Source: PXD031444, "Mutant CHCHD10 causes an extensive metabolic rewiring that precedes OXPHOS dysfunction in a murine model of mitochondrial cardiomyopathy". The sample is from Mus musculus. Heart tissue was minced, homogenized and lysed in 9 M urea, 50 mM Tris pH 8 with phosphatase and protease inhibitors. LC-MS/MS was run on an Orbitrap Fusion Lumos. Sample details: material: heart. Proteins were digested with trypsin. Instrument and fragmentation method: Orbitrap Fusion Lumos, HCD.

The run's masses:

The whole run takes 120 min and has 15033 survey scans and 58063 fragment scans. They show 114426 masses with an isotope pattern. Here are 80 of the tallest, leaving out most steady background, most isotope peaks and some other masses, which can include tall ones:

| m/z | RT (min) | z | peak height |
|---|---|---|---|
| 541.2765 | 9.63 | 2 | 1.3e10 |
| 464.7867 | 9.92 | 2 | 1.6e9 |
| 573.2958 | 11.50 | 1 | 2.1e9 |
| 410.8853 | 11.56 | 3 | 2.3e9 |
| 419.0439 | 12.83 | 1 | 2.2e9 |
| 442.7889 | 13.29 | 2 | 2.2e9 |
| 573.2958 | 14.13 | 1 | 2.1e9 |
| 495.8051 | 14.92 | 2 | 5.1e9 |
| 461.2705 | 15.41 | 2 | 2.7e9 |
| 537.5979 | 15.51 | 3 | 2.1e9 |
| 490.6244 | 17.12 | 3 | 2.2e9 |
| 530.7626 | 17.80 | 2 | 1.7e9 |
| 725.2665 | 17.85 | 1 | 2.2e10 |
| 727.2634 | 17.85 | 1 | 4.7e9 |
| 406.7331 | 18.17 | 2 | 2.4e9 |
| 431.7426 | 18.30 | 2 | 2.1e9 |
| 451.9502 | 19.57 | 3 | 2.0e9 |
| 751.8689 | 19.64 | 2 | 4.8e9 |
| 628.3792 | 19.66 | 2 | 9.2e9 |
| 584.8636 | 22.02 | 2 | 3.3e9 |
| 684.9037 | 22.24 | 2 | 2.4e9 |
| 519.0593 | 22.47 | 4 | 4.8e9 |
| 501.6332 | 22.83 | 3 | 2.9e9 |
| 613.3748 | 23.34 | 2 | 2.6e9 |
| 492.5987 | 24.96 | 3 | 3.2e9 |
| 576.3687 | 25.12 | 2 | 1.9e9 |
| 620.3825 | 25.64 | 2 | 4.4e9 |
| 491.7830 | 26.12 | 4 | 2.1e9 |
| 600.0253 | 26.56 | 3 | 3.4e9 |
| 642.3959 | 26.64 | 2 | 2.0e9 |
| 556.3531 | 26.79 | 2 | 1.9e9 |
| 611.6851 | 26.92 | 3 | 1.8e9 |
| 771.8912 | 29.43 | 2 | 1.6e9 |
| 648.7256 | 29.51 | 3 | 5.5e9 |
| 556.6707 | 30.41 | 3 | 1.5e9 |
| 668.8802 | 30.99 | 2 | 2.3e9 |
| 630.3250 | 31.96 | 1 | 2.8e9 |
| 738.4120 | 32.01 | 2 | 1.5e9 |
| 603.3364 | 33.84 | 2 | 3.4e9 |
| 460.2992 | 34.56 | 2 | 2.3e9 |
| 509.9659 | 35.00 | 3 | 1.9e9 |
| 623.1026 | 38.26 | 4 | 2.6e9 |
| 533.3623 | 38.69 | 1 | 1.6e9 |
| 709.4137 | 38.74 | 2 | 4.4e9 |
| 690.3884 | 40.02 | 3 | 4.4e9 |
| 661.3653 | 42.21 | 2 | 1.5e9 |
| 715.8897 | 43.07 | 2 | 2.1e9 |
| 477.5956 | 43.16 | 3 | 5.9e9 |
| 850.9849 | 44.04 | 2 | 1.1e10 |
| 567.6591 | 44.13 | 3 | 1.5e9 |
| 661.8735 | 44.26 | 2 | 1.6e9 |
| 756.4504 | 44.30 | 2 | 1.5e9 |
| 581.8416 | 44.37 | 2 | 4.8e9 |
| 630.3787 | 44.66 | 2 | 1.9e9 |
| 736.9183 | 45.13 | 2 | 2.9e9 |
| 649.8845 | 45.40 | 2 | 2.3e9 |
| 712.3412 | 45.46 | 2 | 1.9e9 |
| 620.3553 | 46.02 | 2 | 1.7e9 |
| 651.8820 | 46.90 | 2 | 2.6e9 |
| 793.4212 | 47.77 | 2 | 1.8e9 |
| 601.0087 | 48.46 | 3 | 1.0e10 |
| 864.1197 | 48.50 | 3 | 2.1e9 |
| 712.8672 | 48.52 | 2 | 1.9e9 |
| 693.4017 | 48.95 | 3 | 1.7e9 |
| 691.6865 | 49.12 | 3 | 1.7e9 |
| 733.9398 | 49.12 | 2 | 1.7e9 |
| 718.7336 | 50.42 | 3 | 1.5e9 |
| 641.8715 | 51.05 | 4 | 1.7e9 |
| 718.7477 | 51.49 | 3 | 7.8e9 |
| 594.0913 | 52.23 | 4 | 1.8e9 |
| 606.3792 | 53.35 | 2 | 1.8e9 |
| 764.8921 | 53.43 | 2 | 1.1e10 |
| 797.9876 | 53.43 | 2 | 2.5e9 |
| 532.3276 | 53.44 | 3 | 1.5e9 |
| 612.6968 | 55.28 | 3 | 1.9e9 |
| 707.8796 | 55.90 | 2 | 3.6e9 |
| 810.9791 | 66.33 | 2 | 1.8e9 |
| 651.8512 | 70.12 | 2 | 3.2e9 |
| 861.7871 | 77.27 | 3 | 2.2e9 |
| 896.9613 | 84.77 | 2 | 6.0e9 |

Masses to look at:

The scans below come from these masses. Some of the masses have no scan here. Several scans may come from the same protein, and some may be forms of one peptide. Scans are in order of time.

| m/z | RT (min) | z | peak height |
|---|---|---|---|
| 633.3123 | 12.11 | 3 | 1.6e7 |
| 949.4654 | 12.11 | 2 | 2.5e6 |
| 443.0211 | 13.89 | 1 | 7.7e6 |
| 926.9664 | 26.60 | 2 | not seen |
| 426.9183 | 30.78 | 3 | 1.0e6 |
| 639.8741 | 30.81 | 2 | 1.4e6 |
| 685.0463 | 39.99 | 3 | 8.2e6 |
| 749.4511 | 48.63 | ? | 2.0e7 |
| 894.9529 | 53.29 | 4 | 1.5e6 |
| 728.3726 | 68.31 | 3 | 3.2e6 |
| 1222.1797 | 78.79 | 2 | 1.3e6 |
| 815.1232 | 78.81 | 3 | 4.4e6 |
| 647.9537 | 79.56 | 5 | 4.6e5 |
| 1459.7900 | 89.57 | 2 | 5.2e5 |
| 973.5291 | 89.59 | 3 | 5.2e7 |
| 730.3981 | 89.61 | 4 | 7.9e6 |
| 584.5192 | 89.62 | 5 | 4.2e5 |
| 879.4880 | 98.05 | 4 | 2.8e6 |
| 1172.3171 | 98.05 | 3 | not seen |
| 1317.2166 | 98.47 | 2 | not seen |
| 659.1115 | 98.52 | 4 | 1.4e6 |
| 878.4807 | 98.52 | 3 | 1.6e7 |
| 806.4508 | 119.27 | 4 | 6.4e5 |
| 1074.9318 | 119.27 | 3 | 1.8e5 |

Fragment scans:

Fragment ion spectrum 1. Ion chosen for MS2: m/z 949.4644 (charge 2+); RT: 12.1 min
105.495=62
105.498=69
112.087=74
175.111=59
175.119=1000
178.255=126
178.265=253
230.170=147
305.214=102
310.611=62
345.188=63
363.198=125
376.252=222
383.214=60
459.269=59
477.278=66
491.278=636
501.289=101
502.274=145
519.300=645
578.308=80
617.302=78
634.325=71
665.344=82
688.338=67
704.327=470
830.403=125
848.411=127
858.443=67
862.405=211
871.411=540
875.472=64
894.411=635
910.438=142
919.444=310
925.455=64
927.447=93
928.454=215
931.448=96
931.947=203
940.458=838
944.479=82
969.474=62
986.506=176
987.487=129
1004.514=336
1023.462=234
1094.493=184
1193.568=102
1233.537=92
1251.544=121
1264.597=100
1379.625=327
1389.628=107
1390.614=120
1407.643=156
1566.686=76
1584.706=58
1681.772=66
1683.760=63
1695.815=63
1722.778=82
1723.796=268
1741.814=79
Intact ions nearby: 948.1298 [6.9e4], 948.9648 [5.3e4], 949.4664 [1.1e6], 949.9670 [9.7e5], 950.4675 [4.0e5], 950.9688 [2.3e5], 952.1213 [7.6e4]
Sequence: [TMTpro]-ADSSNDEAVADTSRR, 99%
Interpreted peaks:
ion	m/z
immonium R-NH3	112.087
y1	175.119
whole tag	305.214
internal-TSR	345.188
b1	376.252
b2	491.278
y4-H2O	501.289
y4-NH3	502.274
y4	519.300
b3	578.308
y11++	617.302
y5	634.325
b4	665.344
y6-NH3	688.338
y13++	704.327
y8-NH3	858.443
b14++	862.405
y8	875.472
b6	894.411
p-H2O++	940.458
y9-H2O	986.506
y9-NH3	987.487
y9	1004.514
b7	1023.462
b8	1094.493
b9	1193.568
b10	1264.597
b11	1379.625
y13-H2O	1389.628
y13-NH3	1390.614
y13	1407.643
a14	1695.815
b14	1723.796

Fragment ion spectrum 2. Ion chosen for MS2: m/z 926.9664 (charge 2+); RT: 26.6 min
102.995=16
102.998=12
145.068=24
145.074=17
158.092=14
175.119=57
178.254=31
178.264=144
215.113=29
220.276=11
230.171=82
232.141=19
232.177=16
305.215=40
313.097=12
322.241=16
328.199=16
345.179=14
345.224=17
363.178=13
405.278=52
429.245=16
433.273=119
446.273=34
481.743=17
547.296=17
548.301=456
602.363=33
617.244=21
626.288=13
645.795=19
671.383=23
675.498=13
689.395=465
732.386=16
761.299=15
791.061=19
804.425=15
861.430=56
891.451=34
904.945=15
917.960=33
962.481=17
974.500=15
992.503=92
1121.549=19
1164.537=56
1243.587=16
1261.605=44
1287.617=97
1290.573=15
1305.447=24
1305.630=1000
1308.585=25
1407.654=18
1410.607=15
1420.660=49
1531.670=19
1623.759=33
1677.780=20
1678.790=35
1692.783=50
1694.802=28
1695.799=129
Sequence: [TMTpro]-QDPSETSDSGVTLGR, 99%
Interpreted peaks:
ion	m/z
y1-NH3	158.092
y1	175.119
y2-NH3	215.113
y2	232.141
whole tag	305.215
y3-NH3	328.199
internal-SGVT	345.179
y3	345.224
a1	405.278
y4-NH3	429.245
b1	433.273
y4	446.273
b2	548.301
y6	602.363
internal-PSETSD	617.244
y7-H2O	671.383
y7	689.395
b4	732.386
y8	804.425
b5	861.430
y9	891.451
p-H2O++	917.960
b6	962.481
y10-H2O	974.500
y10	992.503
y11	1121.549
b8	1164.537
y13-H2O	1287.617
b10-H2O	1290.573
y13	1305.630
b10	1308.585
b11	1407.654
y14	1420.660

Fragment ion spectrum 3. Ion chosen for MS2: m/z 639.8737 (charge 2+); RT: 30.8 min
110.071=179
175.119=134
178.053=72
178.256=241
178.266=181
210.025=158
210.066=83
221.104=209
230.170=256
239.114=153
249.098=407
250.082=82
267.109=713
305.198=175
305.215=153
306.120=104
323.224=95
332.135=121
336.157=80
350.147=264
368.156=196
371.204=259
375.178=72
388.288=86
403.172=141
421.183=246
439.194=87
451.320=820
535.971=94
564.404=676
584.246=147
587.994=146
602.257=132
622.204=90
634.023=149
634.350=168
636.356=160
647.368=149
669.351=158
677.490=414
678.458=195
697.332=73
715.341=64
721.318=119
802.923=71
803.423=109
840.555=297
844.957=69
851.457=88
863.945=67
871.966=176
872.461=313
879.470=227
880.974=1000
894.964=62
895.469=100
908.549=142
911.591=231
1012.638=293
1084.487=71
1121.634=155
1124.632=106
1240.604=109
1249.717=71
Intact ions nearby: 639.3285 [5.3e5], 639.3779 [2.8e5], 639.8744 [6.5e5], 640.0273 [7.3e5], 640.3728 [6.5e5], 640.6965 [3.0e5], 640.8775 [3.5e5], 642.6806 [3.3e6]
Sequence: EHTAYLIK[TMTpro], 99%
Interpreted peaks:
ion	m/z
immonium H	110.071
a2	239.114
b2-H2O	249.098
b2	267.109
whole tag	305.215
internal-TAY	336.157
b3-H2O	350.147
b3	368.156
b4-H2O	421.183
b4	439.194
y1	451.320
y2	564.404
b5-H2O	584.246
b5	602.257
y3	677.490
b6-H2O	697.332
b6	715.341
y4	840.555
y5	911.591
y6	1012.638

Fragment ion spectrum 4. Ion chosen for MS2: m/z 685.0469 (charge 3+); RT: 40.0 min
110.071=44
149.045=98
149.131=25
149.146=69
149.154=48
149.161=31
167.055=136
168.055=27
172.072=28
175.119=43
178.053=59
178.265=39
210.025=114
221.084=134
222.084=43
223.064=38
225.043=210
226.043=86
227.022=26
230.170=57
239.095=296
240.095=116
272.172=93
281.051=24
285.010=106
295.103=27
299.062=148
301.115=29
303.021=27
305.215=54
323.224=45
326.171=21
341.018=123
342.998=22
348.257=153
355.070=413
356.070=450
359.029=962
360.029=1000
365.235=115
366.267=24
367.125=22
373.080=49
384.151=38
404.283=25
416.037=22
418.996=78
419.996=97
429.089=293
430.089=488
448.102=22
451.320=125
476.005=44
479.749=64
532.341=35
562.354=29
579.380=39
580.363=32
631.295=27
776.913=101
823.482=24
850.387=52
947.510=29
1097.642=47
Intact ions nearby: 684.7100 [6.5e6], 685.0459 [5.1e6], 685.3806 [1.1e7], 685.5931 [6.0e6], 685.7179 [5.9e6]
Sequence: [TMTpro]-NLHSSDMNGLVQK[TMTpro] with an M+2 precursor, 20%; else [TMTpro]-NLHSSDMN[Deamidated]GLVQK[TMTpro] with an M+1 precursor, 15%
The extra dalton could be deamidation or an isotope peak.
Interpreted peaks (first sequence):
ion	m/z
immonium H	110.071
whole tag	305.215
y1	451.320
b6++	479.749
b2	532.341
y2-NH3	562.354
y2	579.380

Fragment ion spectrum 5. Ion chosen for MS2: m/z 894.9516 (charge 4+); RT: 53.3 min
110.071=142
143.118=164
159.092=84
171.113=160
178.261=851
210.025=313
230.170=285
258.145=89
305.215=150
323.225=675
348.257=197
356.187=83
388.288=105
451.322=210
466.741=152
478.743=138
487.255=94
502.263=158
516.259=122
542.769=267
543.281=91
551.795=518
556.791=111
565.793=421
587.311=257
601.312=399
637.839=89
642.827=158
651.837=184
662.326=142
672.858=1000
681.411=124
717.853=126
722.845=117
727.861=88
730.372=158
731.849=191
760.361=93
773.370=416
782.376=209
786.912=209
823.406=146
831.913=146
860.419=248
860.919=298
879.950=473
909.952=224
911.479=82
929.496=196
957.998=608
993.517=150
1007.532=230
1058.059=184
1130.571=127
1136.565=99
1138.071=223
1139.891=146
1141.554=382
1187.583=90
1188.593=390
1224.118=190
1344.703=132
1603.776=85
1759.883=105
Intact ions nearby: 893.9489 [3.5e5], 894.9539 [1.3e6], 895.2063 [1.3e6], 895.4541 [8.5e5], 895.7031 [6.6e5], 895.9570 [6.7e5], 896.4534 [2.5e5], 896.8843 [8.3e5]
Sequence: [TMTpro]-VASEQSSHATC[Carbamidomethyl]TVGVWIDAGSRYETEK[TMTpro], 99%
Interpreted peaks:
ion	m/z
immonium H	110.071
immonium W	159.092
internal-TVG	258.145
whole tag	305.215
y1	451.322
y5-NH3++	478.743
y5++	487.255
b8-H2O++	556.791
b8++	565.793
b9++	601.312
b10-H2O++	642.827
b10++	651.837
y9++	672.858
y3	681.411
b11-H2O++	722.845
y10++	730.372
b11++	731.849
b12-H2O++	773.370
b12++	782.376
y11++	786.912
b13-NH3++	823.406
b13++	831.913
b14++	860.419
b14++ isotope	860.919
y12++	879.950
b15++	909.952
y13++	929.496
y14++	957.998
b7	993.517
y15++	1007.532
y16++	1058.059
b8	1130.571
y17++	1138.071
y18++	1188.593
y19++	1224.118
y9	1344.703

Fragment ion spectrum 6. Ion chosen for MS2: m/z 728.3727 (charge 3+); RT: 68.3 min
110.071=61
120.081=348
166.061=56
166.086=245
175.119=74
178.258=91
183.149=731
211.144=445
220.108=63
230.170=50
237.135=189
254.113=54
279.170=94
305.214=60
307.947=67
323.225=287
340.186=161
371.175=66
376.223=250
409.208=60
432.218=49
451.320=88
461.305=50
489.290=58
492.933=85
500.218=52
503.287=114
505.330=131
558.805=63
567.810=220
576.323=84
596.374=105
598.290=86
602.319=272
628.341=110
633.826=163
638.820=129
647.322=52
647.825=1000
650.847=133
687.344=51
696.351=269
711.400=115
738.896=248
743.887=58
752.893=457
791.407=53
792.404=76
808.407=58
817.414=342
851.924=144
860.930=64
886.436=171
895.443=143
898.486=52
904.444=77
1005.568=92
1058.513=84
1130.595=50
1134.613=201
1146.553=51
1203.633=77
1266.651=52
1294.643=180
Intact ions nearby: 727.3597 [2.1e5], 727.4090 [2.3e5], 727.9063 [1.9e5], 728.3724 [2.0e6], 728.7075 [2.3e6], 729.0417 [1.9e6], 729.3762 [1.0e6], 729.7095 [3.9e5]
Sequence: [TMTpro]-VHTSLYEC[Carbamidomethyl]PIESSPLF, 98%
Interpreted peaks:
ion	m/z
immonium H	110.071
immonium F	120.081
y1	166.086
internal-PI-CO	183.149
internal-PI	211.144
y2	279.170
whole tag	305.214
internal-PIE	340.186
internal-C[Carbamidomethyl]PI	371.175
y3	376.223
internal-EC[Carbamidomethyl]PI	500.218
b6++	503.287
b7-H2O++	558.805
b7++	567.810
b8-H2O++	638.820
b8++	647.825
b9-H2O++	687.344
b9++	696.351
b10-H2O++	743.887
b10++	752.893
b11-H2O++	808.407
b11++	817.414
b12-H2O++	851.924
b12++	860.930
b13-H2O++	895.443
b13++	904.444
b6	1005.568
b7	1134.613
a8	1266.651
b8	1294.643

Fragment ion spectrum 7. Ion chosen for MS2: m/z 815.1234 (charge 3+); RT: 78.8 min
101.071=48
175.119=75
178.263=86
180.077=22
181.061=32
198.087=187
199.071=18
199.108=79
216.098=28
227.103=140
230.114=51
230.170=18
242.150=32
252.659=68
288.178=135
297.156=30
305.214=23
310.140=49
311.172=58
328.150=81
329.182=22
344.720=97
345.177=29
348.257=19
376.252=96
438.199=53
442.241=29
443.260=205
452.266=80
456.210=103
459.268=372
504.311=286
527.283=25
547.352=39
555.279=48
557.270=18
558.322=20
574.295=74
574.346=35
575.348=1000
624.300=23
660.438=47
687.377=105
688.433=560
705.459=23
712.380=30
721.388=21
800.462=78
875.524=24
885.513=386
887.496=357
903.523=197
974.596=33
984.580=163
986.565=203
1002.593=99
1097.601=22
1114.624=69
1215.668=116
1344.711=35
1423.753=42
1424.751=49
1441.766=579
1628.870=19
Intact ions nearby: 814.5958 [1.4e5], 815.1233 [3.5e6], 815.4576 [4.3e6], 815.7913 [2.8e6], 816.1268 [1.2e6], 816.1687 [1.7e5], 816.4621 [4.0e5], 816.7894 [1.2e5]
Sequence: [TMTpro]-AQALQSVPETQVSILDNGLR, 99%
Interpreted peaks:
ion	m/z
immonium Q	101.071
y1	175.119
internal-QS-H2O	198.087
internal-PE-CO	199.108
internal-QS	216.098
internal-PE	227.103
internal-TQ	230.114
internal-LQ	242.150
whole tag	305.214
internal-PET-H2O	310.140
internal-LQS-H2O	311.172
internal-PET	328.150
internal-LQS	329.182
a1	348.257
b1	376.252
y4-NH3	442.241
internal-PETQ	456.210
y4	459.268
b2	504.311
a3	547.352
internal-PETQV	555.279
y5-NH3	557.270
b3-NH3	558.322
y5	574.295
b3	575.348
a4	660.438
y6	687.377
b4	688.433
y13-H2O++	712.380
y13++	721.388
y7	800.462
a6	875.524
b6-H2O	885.513
y8	887.496
b6	903.523
a7	974.596
b7-H2O	984.580
y9	986.565
b7	1002.593
y10-NH3	1097.601
y10	1114.624
y11	1215.668
y12	1344.711
y13-H2O	1423.753
y13-NH3	1424.751
y13	1441.766

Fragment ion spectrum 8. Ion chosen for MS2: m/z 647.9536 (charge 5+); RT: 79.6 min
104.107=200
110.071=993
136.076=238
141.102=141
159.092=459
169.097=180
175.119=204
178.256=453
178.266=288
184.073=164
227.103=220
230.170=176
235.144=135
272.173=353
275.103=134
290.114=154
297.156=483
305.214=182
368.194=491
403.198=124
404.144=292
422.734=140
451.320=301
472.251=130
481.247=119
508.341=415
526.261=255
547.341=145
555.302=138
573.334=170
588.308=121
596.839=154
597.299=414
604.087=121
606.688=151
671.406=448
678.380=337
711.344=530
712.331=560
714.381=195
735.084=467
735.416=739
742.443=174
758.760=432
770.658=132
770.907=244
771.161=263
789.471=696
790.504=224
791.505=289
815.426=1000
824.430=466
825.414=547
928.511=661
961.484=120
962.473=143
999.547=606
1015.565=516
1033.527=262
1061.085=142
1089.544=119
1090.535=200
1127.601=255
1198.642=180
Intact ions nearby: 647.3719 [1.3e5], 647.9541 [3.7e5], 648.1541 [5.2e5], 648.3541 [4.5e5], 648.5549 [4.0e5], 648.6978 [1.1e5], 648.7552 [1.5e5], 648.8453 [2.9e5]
Sequence: [TMTpro]-N[Deamidated]RPGNALEK[TMTpro]EVESIGAHLNAYSTR, 60%; else [TMTpro]-NRPGN[Deamidated]ALEK[TMTpro]EVESIGAHLNAYSTR, 25%
Same sequence; the site is what is uncertain.
Interpreted peaks (first sequence):
ion	m/z
immonium H	110.071
immonium Y	136.076
y1	175.119
whole tag	305.214
b5++	422.734
y8++	481.247
y4	526.261
y5	597.299
b11+++	606.688
y6	711.344
b15+++	735.416
y7	824.430
y8	961.484
y10	1089.544

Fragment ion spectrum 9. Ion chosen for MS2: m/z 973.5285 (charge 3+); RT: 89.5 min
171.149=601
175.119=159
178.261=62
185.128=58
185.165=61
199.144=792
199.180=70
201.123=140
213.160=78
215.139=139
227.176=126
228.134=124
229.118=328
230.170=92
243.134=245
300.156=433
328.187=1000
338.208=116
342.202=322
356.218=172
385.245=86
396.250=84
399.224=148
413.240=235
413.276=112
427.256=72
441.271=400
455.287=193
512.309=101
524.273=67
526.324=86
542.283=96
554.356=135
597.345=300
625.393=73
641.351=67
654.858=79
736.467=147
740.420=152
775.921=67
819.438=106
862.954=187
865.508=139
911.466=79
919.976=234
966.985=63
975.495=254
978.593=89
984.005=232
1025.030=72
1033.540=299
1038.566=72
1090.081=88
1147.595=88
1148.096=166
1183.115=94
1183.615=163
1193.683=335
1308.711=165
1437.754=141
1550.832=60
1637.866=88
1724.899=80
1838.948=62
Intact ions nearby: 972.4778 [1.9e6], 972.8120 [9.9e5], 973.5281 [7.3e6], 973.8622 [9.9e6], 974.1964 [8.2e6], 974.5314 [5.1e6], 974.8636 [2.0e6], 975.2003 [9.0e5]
Sequence: VVELLADIVQNSSLEDSQIEK[TMTpro]ER, 99%
Interpreted peaks:
ion	m/z
a2	171.149
y1	175.119
internal-LA	185.128
internal-IV-CO	185.165
b2	199.144
internal-LL-CO	199.180
internal-SL	201.123
internal-IV	213.160
internal-EL-CO	215.139
internal-LL	227.176
internal-VQ	228.134
internal-VE	229.118
internal-EL	243.134
internal-LAD	300.156
b3	328.187
internal-ELL-H2O	338.208
internal-VEL	342.202
internal-ELL	356.218
internal-ADIV	399.224
internal-LLAD	413.240
a4	413.276
internal-ELLA	427.256
b4	441.271
internal-VELL	455.287
b5	554.356
y7++	597.345
b6	625.393
y8++	654.858
y3	736.467
b7	740.420
y10++	775.921
y11++	819.438
y12++	862.954
y4	865.508
y13-NH3++	911.466
y13++	919.976
y14-NH3++	975.495
y5	978.593
y14++	984.005
y15-NH3++	1025.030
y15++	1033.540
y16++	1090.081
y17++	1147.595
y17++ isotope	1148.096
y18++	1183.115
y18++ isotope	1183.615
y7	1193.683
y8	1308.711
y9	1437.754
y10	1550.832
y11	1637.866
y12	1724.899
y13	1838.948

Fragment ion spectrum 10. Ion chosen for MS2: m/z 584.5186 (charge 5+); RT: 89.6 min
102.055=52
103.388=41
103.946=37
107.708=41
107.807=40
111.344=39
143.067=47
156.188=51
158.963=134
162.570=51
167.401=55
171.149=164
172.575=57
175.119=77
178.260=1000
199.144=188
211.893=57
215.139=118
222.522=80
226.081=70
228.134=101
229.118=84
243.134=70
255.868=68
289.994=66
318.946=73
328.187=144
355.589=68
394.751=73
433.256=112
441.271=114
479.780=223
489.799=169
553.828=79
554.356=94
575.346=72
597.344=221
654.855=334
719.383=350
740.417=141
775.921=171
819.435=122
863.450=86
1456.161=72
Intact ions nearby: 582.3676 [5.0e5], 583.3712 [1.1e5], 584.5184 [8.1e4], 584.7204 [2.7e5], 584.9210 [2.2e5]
Same neutral mass as scan 9, at another charge and at about the same time. The peaks in common include that scan's b4, b5, b7, y1, y7++, y8++, y10++ and y11++.
Sequence: VVELLADIVQNSSLEDSQIEK[TMTpro]ER, 99%
Interpreted peaks:
ion	m/z
immonium E	102.055
a2	171.149
y1	175.119
b2	199.144
internal-EL-CO	215.139
internal-VQ	228.134
internal-VE	229.118
internal-EL	243.134
b3	328.187
y4++	433.256
b4	441.271
y5++	489.799
y6++	553.828
b5	554.356
y7++	597.344
y8++	654.855
y9++	719.383
b7	740.417
y10++	775.921
y11++	819.435

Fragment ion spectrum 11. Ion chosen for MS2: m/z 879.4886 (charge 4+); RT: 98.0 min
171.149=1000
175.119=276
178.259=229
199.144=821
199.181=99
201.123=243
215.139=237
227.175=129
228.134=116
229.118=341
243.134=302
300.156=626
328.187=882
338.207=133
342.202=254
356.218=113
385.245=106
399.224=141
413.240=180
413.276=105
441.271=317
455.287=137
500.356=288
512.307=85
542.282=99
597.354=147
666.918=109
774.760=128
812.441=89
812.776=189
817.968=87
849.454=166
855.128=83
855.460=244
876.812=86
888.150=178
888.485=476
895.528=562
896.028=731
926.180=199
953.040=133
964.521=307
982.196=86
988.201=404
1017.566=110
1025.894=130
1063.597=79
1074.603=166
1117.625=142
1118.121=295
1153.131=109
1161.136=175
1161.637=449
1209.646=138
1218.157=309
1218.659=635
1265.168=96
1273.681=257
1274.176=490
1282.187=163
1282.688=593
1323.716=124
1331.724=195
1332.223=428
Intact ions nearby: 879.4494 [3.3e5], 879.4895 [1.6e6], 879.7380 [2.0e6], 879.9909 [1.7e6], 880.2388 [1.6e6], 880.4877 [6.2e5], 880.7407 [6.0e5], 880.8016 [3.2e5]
Compared with scan 9, the neutral mass is about 596.36 Da heavier. The peaks in common include scan 9's b2, b3, b4 and y1. Moved by the same mass, divided by the ion's charge: scan 9's y7++ to 895.528 (y12++ here), y8++ to 953.040 (y13++ here), y11++ to 1117.625 (y16++ here), y12++ to 1161.136 (y17++ here), y13++ to 1218.157 (y18++ here).
Sequence: VVELLADIVQNSSLEDSQIEK[TMTpro]ERDVILR, 99%
Interpreted peaks:
ion	m/z
a2	171.149
y1	175.119
b2	199.144
internal-LAD	300.156
b3	328.187
internal-ELL-H2O	338.207
internal-VEL	342.202
internal-ELL	356.218
internal-ADIV	399.224
internal-LLAD	413.240
a4	413.276
b4	441.271
internal-VELL	455.287
y4	500.356
y12+++	597.354
y8++	666.918
y18+++	812.441
y18+++ isotope	812.776
y19+++	855.128
y19+++ isotope	855.460
y20+++	888.150
y20+++ isotope	888.485
y12++	895.528
y12++ isotope	896.028
y13++	953.040
y14++	1017.566
b10-NH3	1063.597
y16++	1117.625
y16++ isotope	1118.121
y17++	1161.136
y17++ isotope	1161.637
y18-NH3++	1209.646
y18++	1218.157
y18++ isotope	1218.659
y19-NH3++	1273.681
y19-NH3++ isotope	1274.176
y19++	1282.187
y20++	1331.724
y20++ isotope	1332.223

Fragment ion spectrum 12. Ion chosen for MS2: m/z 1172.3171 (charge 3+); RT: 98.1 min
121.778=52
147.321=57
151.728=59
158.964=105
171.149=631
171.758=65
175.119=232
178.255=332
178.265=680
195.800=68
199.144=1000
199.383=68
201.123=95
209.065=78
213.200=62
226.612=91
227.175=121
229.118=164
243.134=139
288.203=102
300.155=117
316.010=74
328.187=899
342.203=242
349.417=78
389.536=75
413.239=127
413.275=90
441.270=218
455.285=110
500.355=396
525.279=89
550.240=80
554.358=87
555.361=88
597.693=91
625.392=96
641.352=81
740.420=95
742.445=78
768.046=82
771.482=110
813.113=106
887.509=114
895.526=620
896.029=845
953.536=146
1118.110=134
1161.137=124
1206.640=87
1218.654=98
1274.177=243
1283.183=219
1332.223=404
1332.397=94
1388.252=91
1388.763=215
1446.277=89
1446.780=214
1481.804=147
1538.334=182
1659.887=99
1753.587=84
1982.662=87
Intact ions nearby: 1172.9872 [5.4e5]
Same neutral mass as scan 11, at another charge and at about the same time. Shared peaks include scan 11's b2, b3, b4, y1, y4, y12++ and y17++.
Sequence: VVELLADIVQNSSLEDSQIEK[TMTpro]ERDVILR, 90%
Interpreted peaks:
ion	m/z
a2	171.149
y1	175.119
b2	199.144
internal-SL	201.123
internal-LL	227.175
internal-VE	229.118
internal-EL	243.134
y2	288.203
internal-LAD	300.155
b3	328.187
internal-VEL	342.203
internal-LLAD	413.239
a4	413.275
b4	441.270
internal-VELL	455.285
y4	500.355
b5	554.358
b6	625.392
b7	740.420
y6	771.482
y12++	895.526
y12++ isotope	896.029
y17++	1161.137
y21++	1388.252
y21++ isotope	1388.763

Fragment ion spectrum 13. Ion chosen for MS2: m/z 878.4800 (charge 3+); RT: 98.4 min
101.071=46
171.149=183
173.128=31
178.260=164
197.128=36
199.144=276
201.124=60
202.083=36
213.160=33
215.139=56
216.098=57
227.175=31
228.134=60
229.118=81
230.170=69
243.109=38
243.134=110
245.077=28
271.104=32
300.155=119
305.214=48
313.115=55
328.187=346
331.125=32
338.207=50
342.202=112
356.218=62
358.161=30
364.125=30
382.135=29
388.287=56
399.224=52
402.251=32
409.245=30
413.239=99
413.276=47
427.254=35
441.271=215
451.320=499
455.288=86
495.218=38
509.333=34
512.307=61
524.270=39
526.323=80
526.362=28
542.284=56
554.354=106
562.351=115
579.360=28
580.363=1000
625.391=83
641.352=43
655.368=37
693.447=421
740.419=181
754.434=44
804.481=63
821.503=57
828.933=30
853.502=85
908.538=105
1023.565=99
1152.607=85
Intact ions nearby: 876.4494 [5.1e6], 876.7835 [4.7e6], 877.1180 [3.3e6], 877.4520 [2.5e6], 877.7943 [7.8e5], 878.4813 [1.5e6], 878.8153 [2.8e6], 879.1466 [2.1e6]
Relative to scan 10, this peptide measures about 285.14 Da lighter. Recurring here: scan 10's b2, b3, b4, b5 and b7.
Sequence: VVELLADIVQNSSLEDSQIEK[TMTpro], 99%
Interpreted peaks:
ion	m/z
immonium Q	101.071
a2	171.149
internal-SL-CO	173.128
b2	199.144
internal-SL	201.124
internal-NS	202.083
internal-IV	213.160
internal-EL-CO	215.139
internal-SQ	216.098
internal-LL	227.175
internal-VQ	228.134
internal-VE	229.118
internal-QN	243.109
internal-EL	243.134
internal-ED	245.077
internal-LAD	300.155
whole tag	305.214
internal-DSQ-H2O	313.115
b3	328.187
internal-DSQ	331.125
internal-ELL-H2O	338.207
internal-VEL	342.202
internal-ELL	356.218
internal-LED	358.161
internal-ADIV	399.224
y4-H2O++	402.251
internal-LLAD	413.239
a4	413.276
internal-ELLA	427.254
b4	441.271
y1	451.320
internal-VELL	455.288
a5	526.362
b5	554.354
y2-H2O	562.351
y2	580.363
b6	625.391
y3	693.447
b7	740.419
y4-NH3	804.481
y4	821.503
b8	853.502
y5	908.538
y6	1023.565
y7	1152.607

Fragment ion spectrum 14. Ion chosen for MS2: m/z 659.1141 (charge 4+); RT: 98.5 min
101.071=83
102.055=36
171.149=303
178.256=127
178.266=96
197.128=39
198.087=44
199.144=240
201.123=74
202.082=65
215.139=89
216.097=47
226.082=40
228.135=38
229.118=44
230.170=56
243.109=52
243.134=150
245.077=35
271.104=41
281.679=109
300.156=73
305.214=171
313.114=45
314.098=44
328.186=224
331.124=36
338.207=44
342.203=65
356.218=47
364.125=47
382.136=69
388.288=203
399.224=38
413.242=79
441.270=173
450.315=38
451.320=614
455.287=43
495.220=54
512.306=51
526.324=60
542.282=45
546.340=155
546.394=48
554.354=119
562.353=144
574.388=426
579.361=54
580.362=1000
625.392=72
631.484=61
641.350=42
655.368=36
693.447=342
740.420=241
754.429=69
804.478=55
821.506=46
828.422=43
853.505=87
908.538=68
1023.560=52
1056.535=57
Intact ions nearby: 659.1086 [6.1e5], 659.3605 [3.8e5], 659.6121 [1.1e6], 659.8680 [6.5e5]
The same neutral mass as scan 13, at another charge and at about the same time. Shared peaks include scan 13's b7, b8, y1, y2, y3, y4, y5 and y6.
Sequence: VVELLADIVQNSSLEDSQIEK[TMTpro], 99%
Interpreted peaks:
ion	m/z
immonium Q	101.071
immonium E	102.055
a2	171.149
internal-SQ-H2O	198.087
b2	199.144
internal-SL	201.123
internal-NS	202.082
internal-EL-CO	215.139
internal-SQ	216.097
internal-VQ	228.135
internal-VE	229.118
internal-QN	243.109
internal-EL	243.134
internal-ED	245.077
y2-H2O++	281.679
internal-LAD	300.156
whole tag	305.214
internal-DSQ-H2O	313.114
b3	328.186
internal-DSQ	331.124
internal-ELL-H2O	338.207
internal-VEL	342.203
internal-ELL	356.218
internal-ADIV	399.224
internal-LLAD	413.242
b4	441.270
y1	451.320
internal-VELL	455.287
b5	554.354
y2-H2O	562.353
y2	580.362
b6	625.392
y3	693.447
b7	740.420
y4-NH3	804.478
y4	821.506
b8	853.505
y5	908.538
y6	1023.560

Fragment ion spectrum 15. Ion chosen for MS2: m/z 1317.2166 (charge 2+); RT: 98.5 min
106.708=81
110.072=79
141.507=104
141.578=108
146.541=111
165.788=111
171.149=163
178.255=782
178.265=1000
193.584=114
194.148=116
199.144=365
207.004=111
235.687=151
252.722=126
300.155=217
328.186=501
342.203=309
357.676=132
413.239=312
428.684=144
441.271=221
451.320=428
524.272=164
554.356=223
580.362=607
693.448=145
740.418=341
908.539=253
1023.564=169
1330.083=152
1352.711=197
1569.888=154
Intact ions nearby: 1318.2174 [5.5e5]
The same neutral mass as scan 13, at another charge and at about the same time. Shared peaks include that scan's b4, b5, b7, y1, y2, y3, y5 and y6.
Sequence: VVELLADIVQNSSLEDSQIEK[TMTpro], 99%
Interpreted peaks:
ion	m/z
a2	171.149
b2	199.144
internal-LAD	300.155
b3	328.186
internal-VEL	342.203
internal-LLAD	413.239
b4	441.271
y1	451.320
b5	554.356
y2	580.362
y3	693.448
b7	740.418
y5	908.539
y6	1023.564
y9	1352.711

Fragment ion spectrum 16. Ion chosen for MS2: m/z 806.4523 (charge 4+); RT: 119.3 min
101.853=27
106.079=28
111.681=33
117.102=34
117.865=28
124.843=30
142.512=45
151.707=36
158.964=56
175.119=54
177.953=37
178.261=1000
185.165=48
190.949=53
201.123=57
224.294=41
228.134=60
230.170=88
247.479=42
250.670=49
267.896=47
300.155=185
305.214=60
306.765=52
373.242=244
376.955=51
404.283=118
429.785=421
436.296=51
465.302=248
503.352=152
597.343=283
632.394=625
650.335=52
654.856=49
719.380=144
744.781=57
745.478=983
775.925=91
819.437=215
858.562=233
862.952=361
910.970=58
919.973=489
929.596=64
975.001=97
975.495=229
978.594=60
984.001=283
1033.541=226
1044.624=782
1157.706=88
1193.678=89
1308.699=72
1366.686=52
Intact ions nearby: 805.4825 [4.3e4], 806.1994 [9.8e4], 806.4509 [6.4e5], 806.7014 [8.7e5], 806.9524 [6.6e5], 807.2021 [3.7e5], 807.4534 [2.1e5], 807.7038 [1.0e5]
Relative to scan 9, the neutral mass is about 304.22 Da heavier. The peaks in common include scan 9's y8, y8++, y10++, y11++, y12++, y13++, y14++ and y15++. Moved by the same mass: scan 9's b2 to 503.352, b3 to 632.394, b4 to 745.478, b5 to 858.562, b6 to 929.596.
Sequence: [TMTpro]-VVELLADIVQNSSLEDSQIEK[TMTpro]ER, 99%
Interpreted peaks:
ion	m/z
y1	175.119
internal-SL	201.123
internal-VQ	228.134
internal-LAD	300.155
whole tag	305.214
b1	404.283
b2	503.352
y7++	597.343
b3	632.394
y8++	654.856
y9++	719.380
b4	745.478
y10++	775.925
y11++	819.437
b5	858.562
y12++	862.952
y13-H2O++	910.970
y13++	919.973
b6	929.596
y14-H2O++	975.001
y14-NH3++	975.495
y5	978.594
y14++	984.001
y15++	1033.541
b7	1044.624
b8	1157.706
y7	1193.678
y8	1308.699

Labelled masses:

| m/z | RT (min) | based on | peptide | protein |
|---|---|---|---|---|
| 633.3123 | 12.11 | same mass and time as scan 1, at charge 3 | [TMTpro]-ADSSNDEAVADTSRR | Lama4 |
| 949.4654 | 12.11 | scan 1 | [TMTpro]-ADSSNDEAVADTSRR | Lama4 |
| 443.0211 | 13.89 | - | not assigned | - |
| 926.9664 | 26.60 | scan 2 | [TMTpro]-QDPSETSDSGVTLGR | Lama4 |
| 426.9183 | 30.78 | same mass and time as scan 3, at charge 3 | EHTAYLIK[TMTpro] | Uqcrc1 |
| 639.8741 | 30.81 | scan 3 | EHTAYLIK[TMTpro] | Uqcrc1 |
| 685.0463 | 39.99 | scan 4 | [TMTpro]-NLHSSDMNGLVQK[TMTpro] with an M+2 precursor (only a guess) | Lama4, if the peptide is right |
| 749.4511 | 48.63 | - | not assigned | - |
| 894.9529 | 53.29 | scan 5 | [TMTpro]-VASEQSSHATC[Carbamidomethyl]TVGVWIDAGSRYETEK[TMTpro] | Uqcrc1 |
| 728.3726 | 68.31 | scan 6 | [TMTpro]-VHTSLYEC[Carbamidomethyl]PIESSPLF | Lama4 |
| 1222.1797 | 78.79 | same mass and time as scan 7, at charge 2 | [TMTpro]-AQALQSVPETQVSILDNGLR | Uqcrc1 |
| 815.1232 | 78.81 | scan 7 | [TMTpro]-AQALQSVPETQVSILDNGLR | Uqcrc1 |
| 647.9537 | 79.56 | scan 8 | [TMTpro]-N[Deamidated]RPGNALEK[TMTpro]EVESIGAHLNAYSTR (site uncertain) | Uqcrc1 |
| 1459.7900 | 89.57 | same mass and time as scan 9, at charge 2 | VVELLADIVQNSSLEDSQIEK[TMTpro]ER | Uqcrc1 |
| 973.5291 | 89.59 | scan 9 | VVELLADIVQNSSLEDSQIEK[TMTpro]ER | Uqcrc1 |
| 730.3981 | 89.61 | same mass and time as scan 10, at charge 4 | VVELLADIVQNSSLEDSQIEK[TMTpro]ER | Uqcrc1 |
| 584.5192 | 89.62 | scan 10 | VVELLADIVQNSSLEDSQIEK[TMTpro]ER | Uqcrc1 |
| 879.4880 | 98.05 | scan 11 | VVELLADIVQNSSLEDSQIEK[TMTpro]ERDVILR | Uqcrc1 |
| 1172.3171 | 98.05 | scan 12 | VVELLADIVQNSSLEDSQIEK[TMTpro]ERDVILR | Uqcrc1 |
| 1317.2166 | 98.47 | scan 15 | VVELLADIVQNSSLEDSQIEK[TMTpro] | Uqcrc1 |
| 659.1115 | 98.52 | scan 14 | VVELLADIVQNSSLEDSQIEK[TMTpro] | Uqcrc1 |
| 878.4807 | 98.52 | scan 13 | VVELLADIVQNSSLEDSQIEK[TMTpro] | Uqcrc1 |
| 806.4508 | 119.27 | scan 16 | [TMTpro]-VVELLADIVQNSSLEDSQIEK[TMTpro]ER | Uqcrc1 |
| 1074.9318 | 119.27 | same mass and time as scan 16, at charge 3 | [TMTpro]-VVELLADIVQNSSLEDSQIEK[TMTpro]ER | Uqcrc1 |

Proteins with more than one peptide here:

- Scans 1, 2 and 6: 3 peptides of Laminin subunit alpha-4 (Lama4, P97927). These scans cover residues 45-59, 676-690 and 1390-1405 of its 1816 residues. Scan 4 may belong here too.
- Scans 3, 5, 7, 8, 9, 10, 11, 12, 13, 14, 15 and 16: 7 peptides of Cytochrome b-c1 complex subunit 1, mitochondrial (Uqcrc1, Q9CZ13). These scans cover residues 39-85, 103-134 and 143-170 of its 480 residues.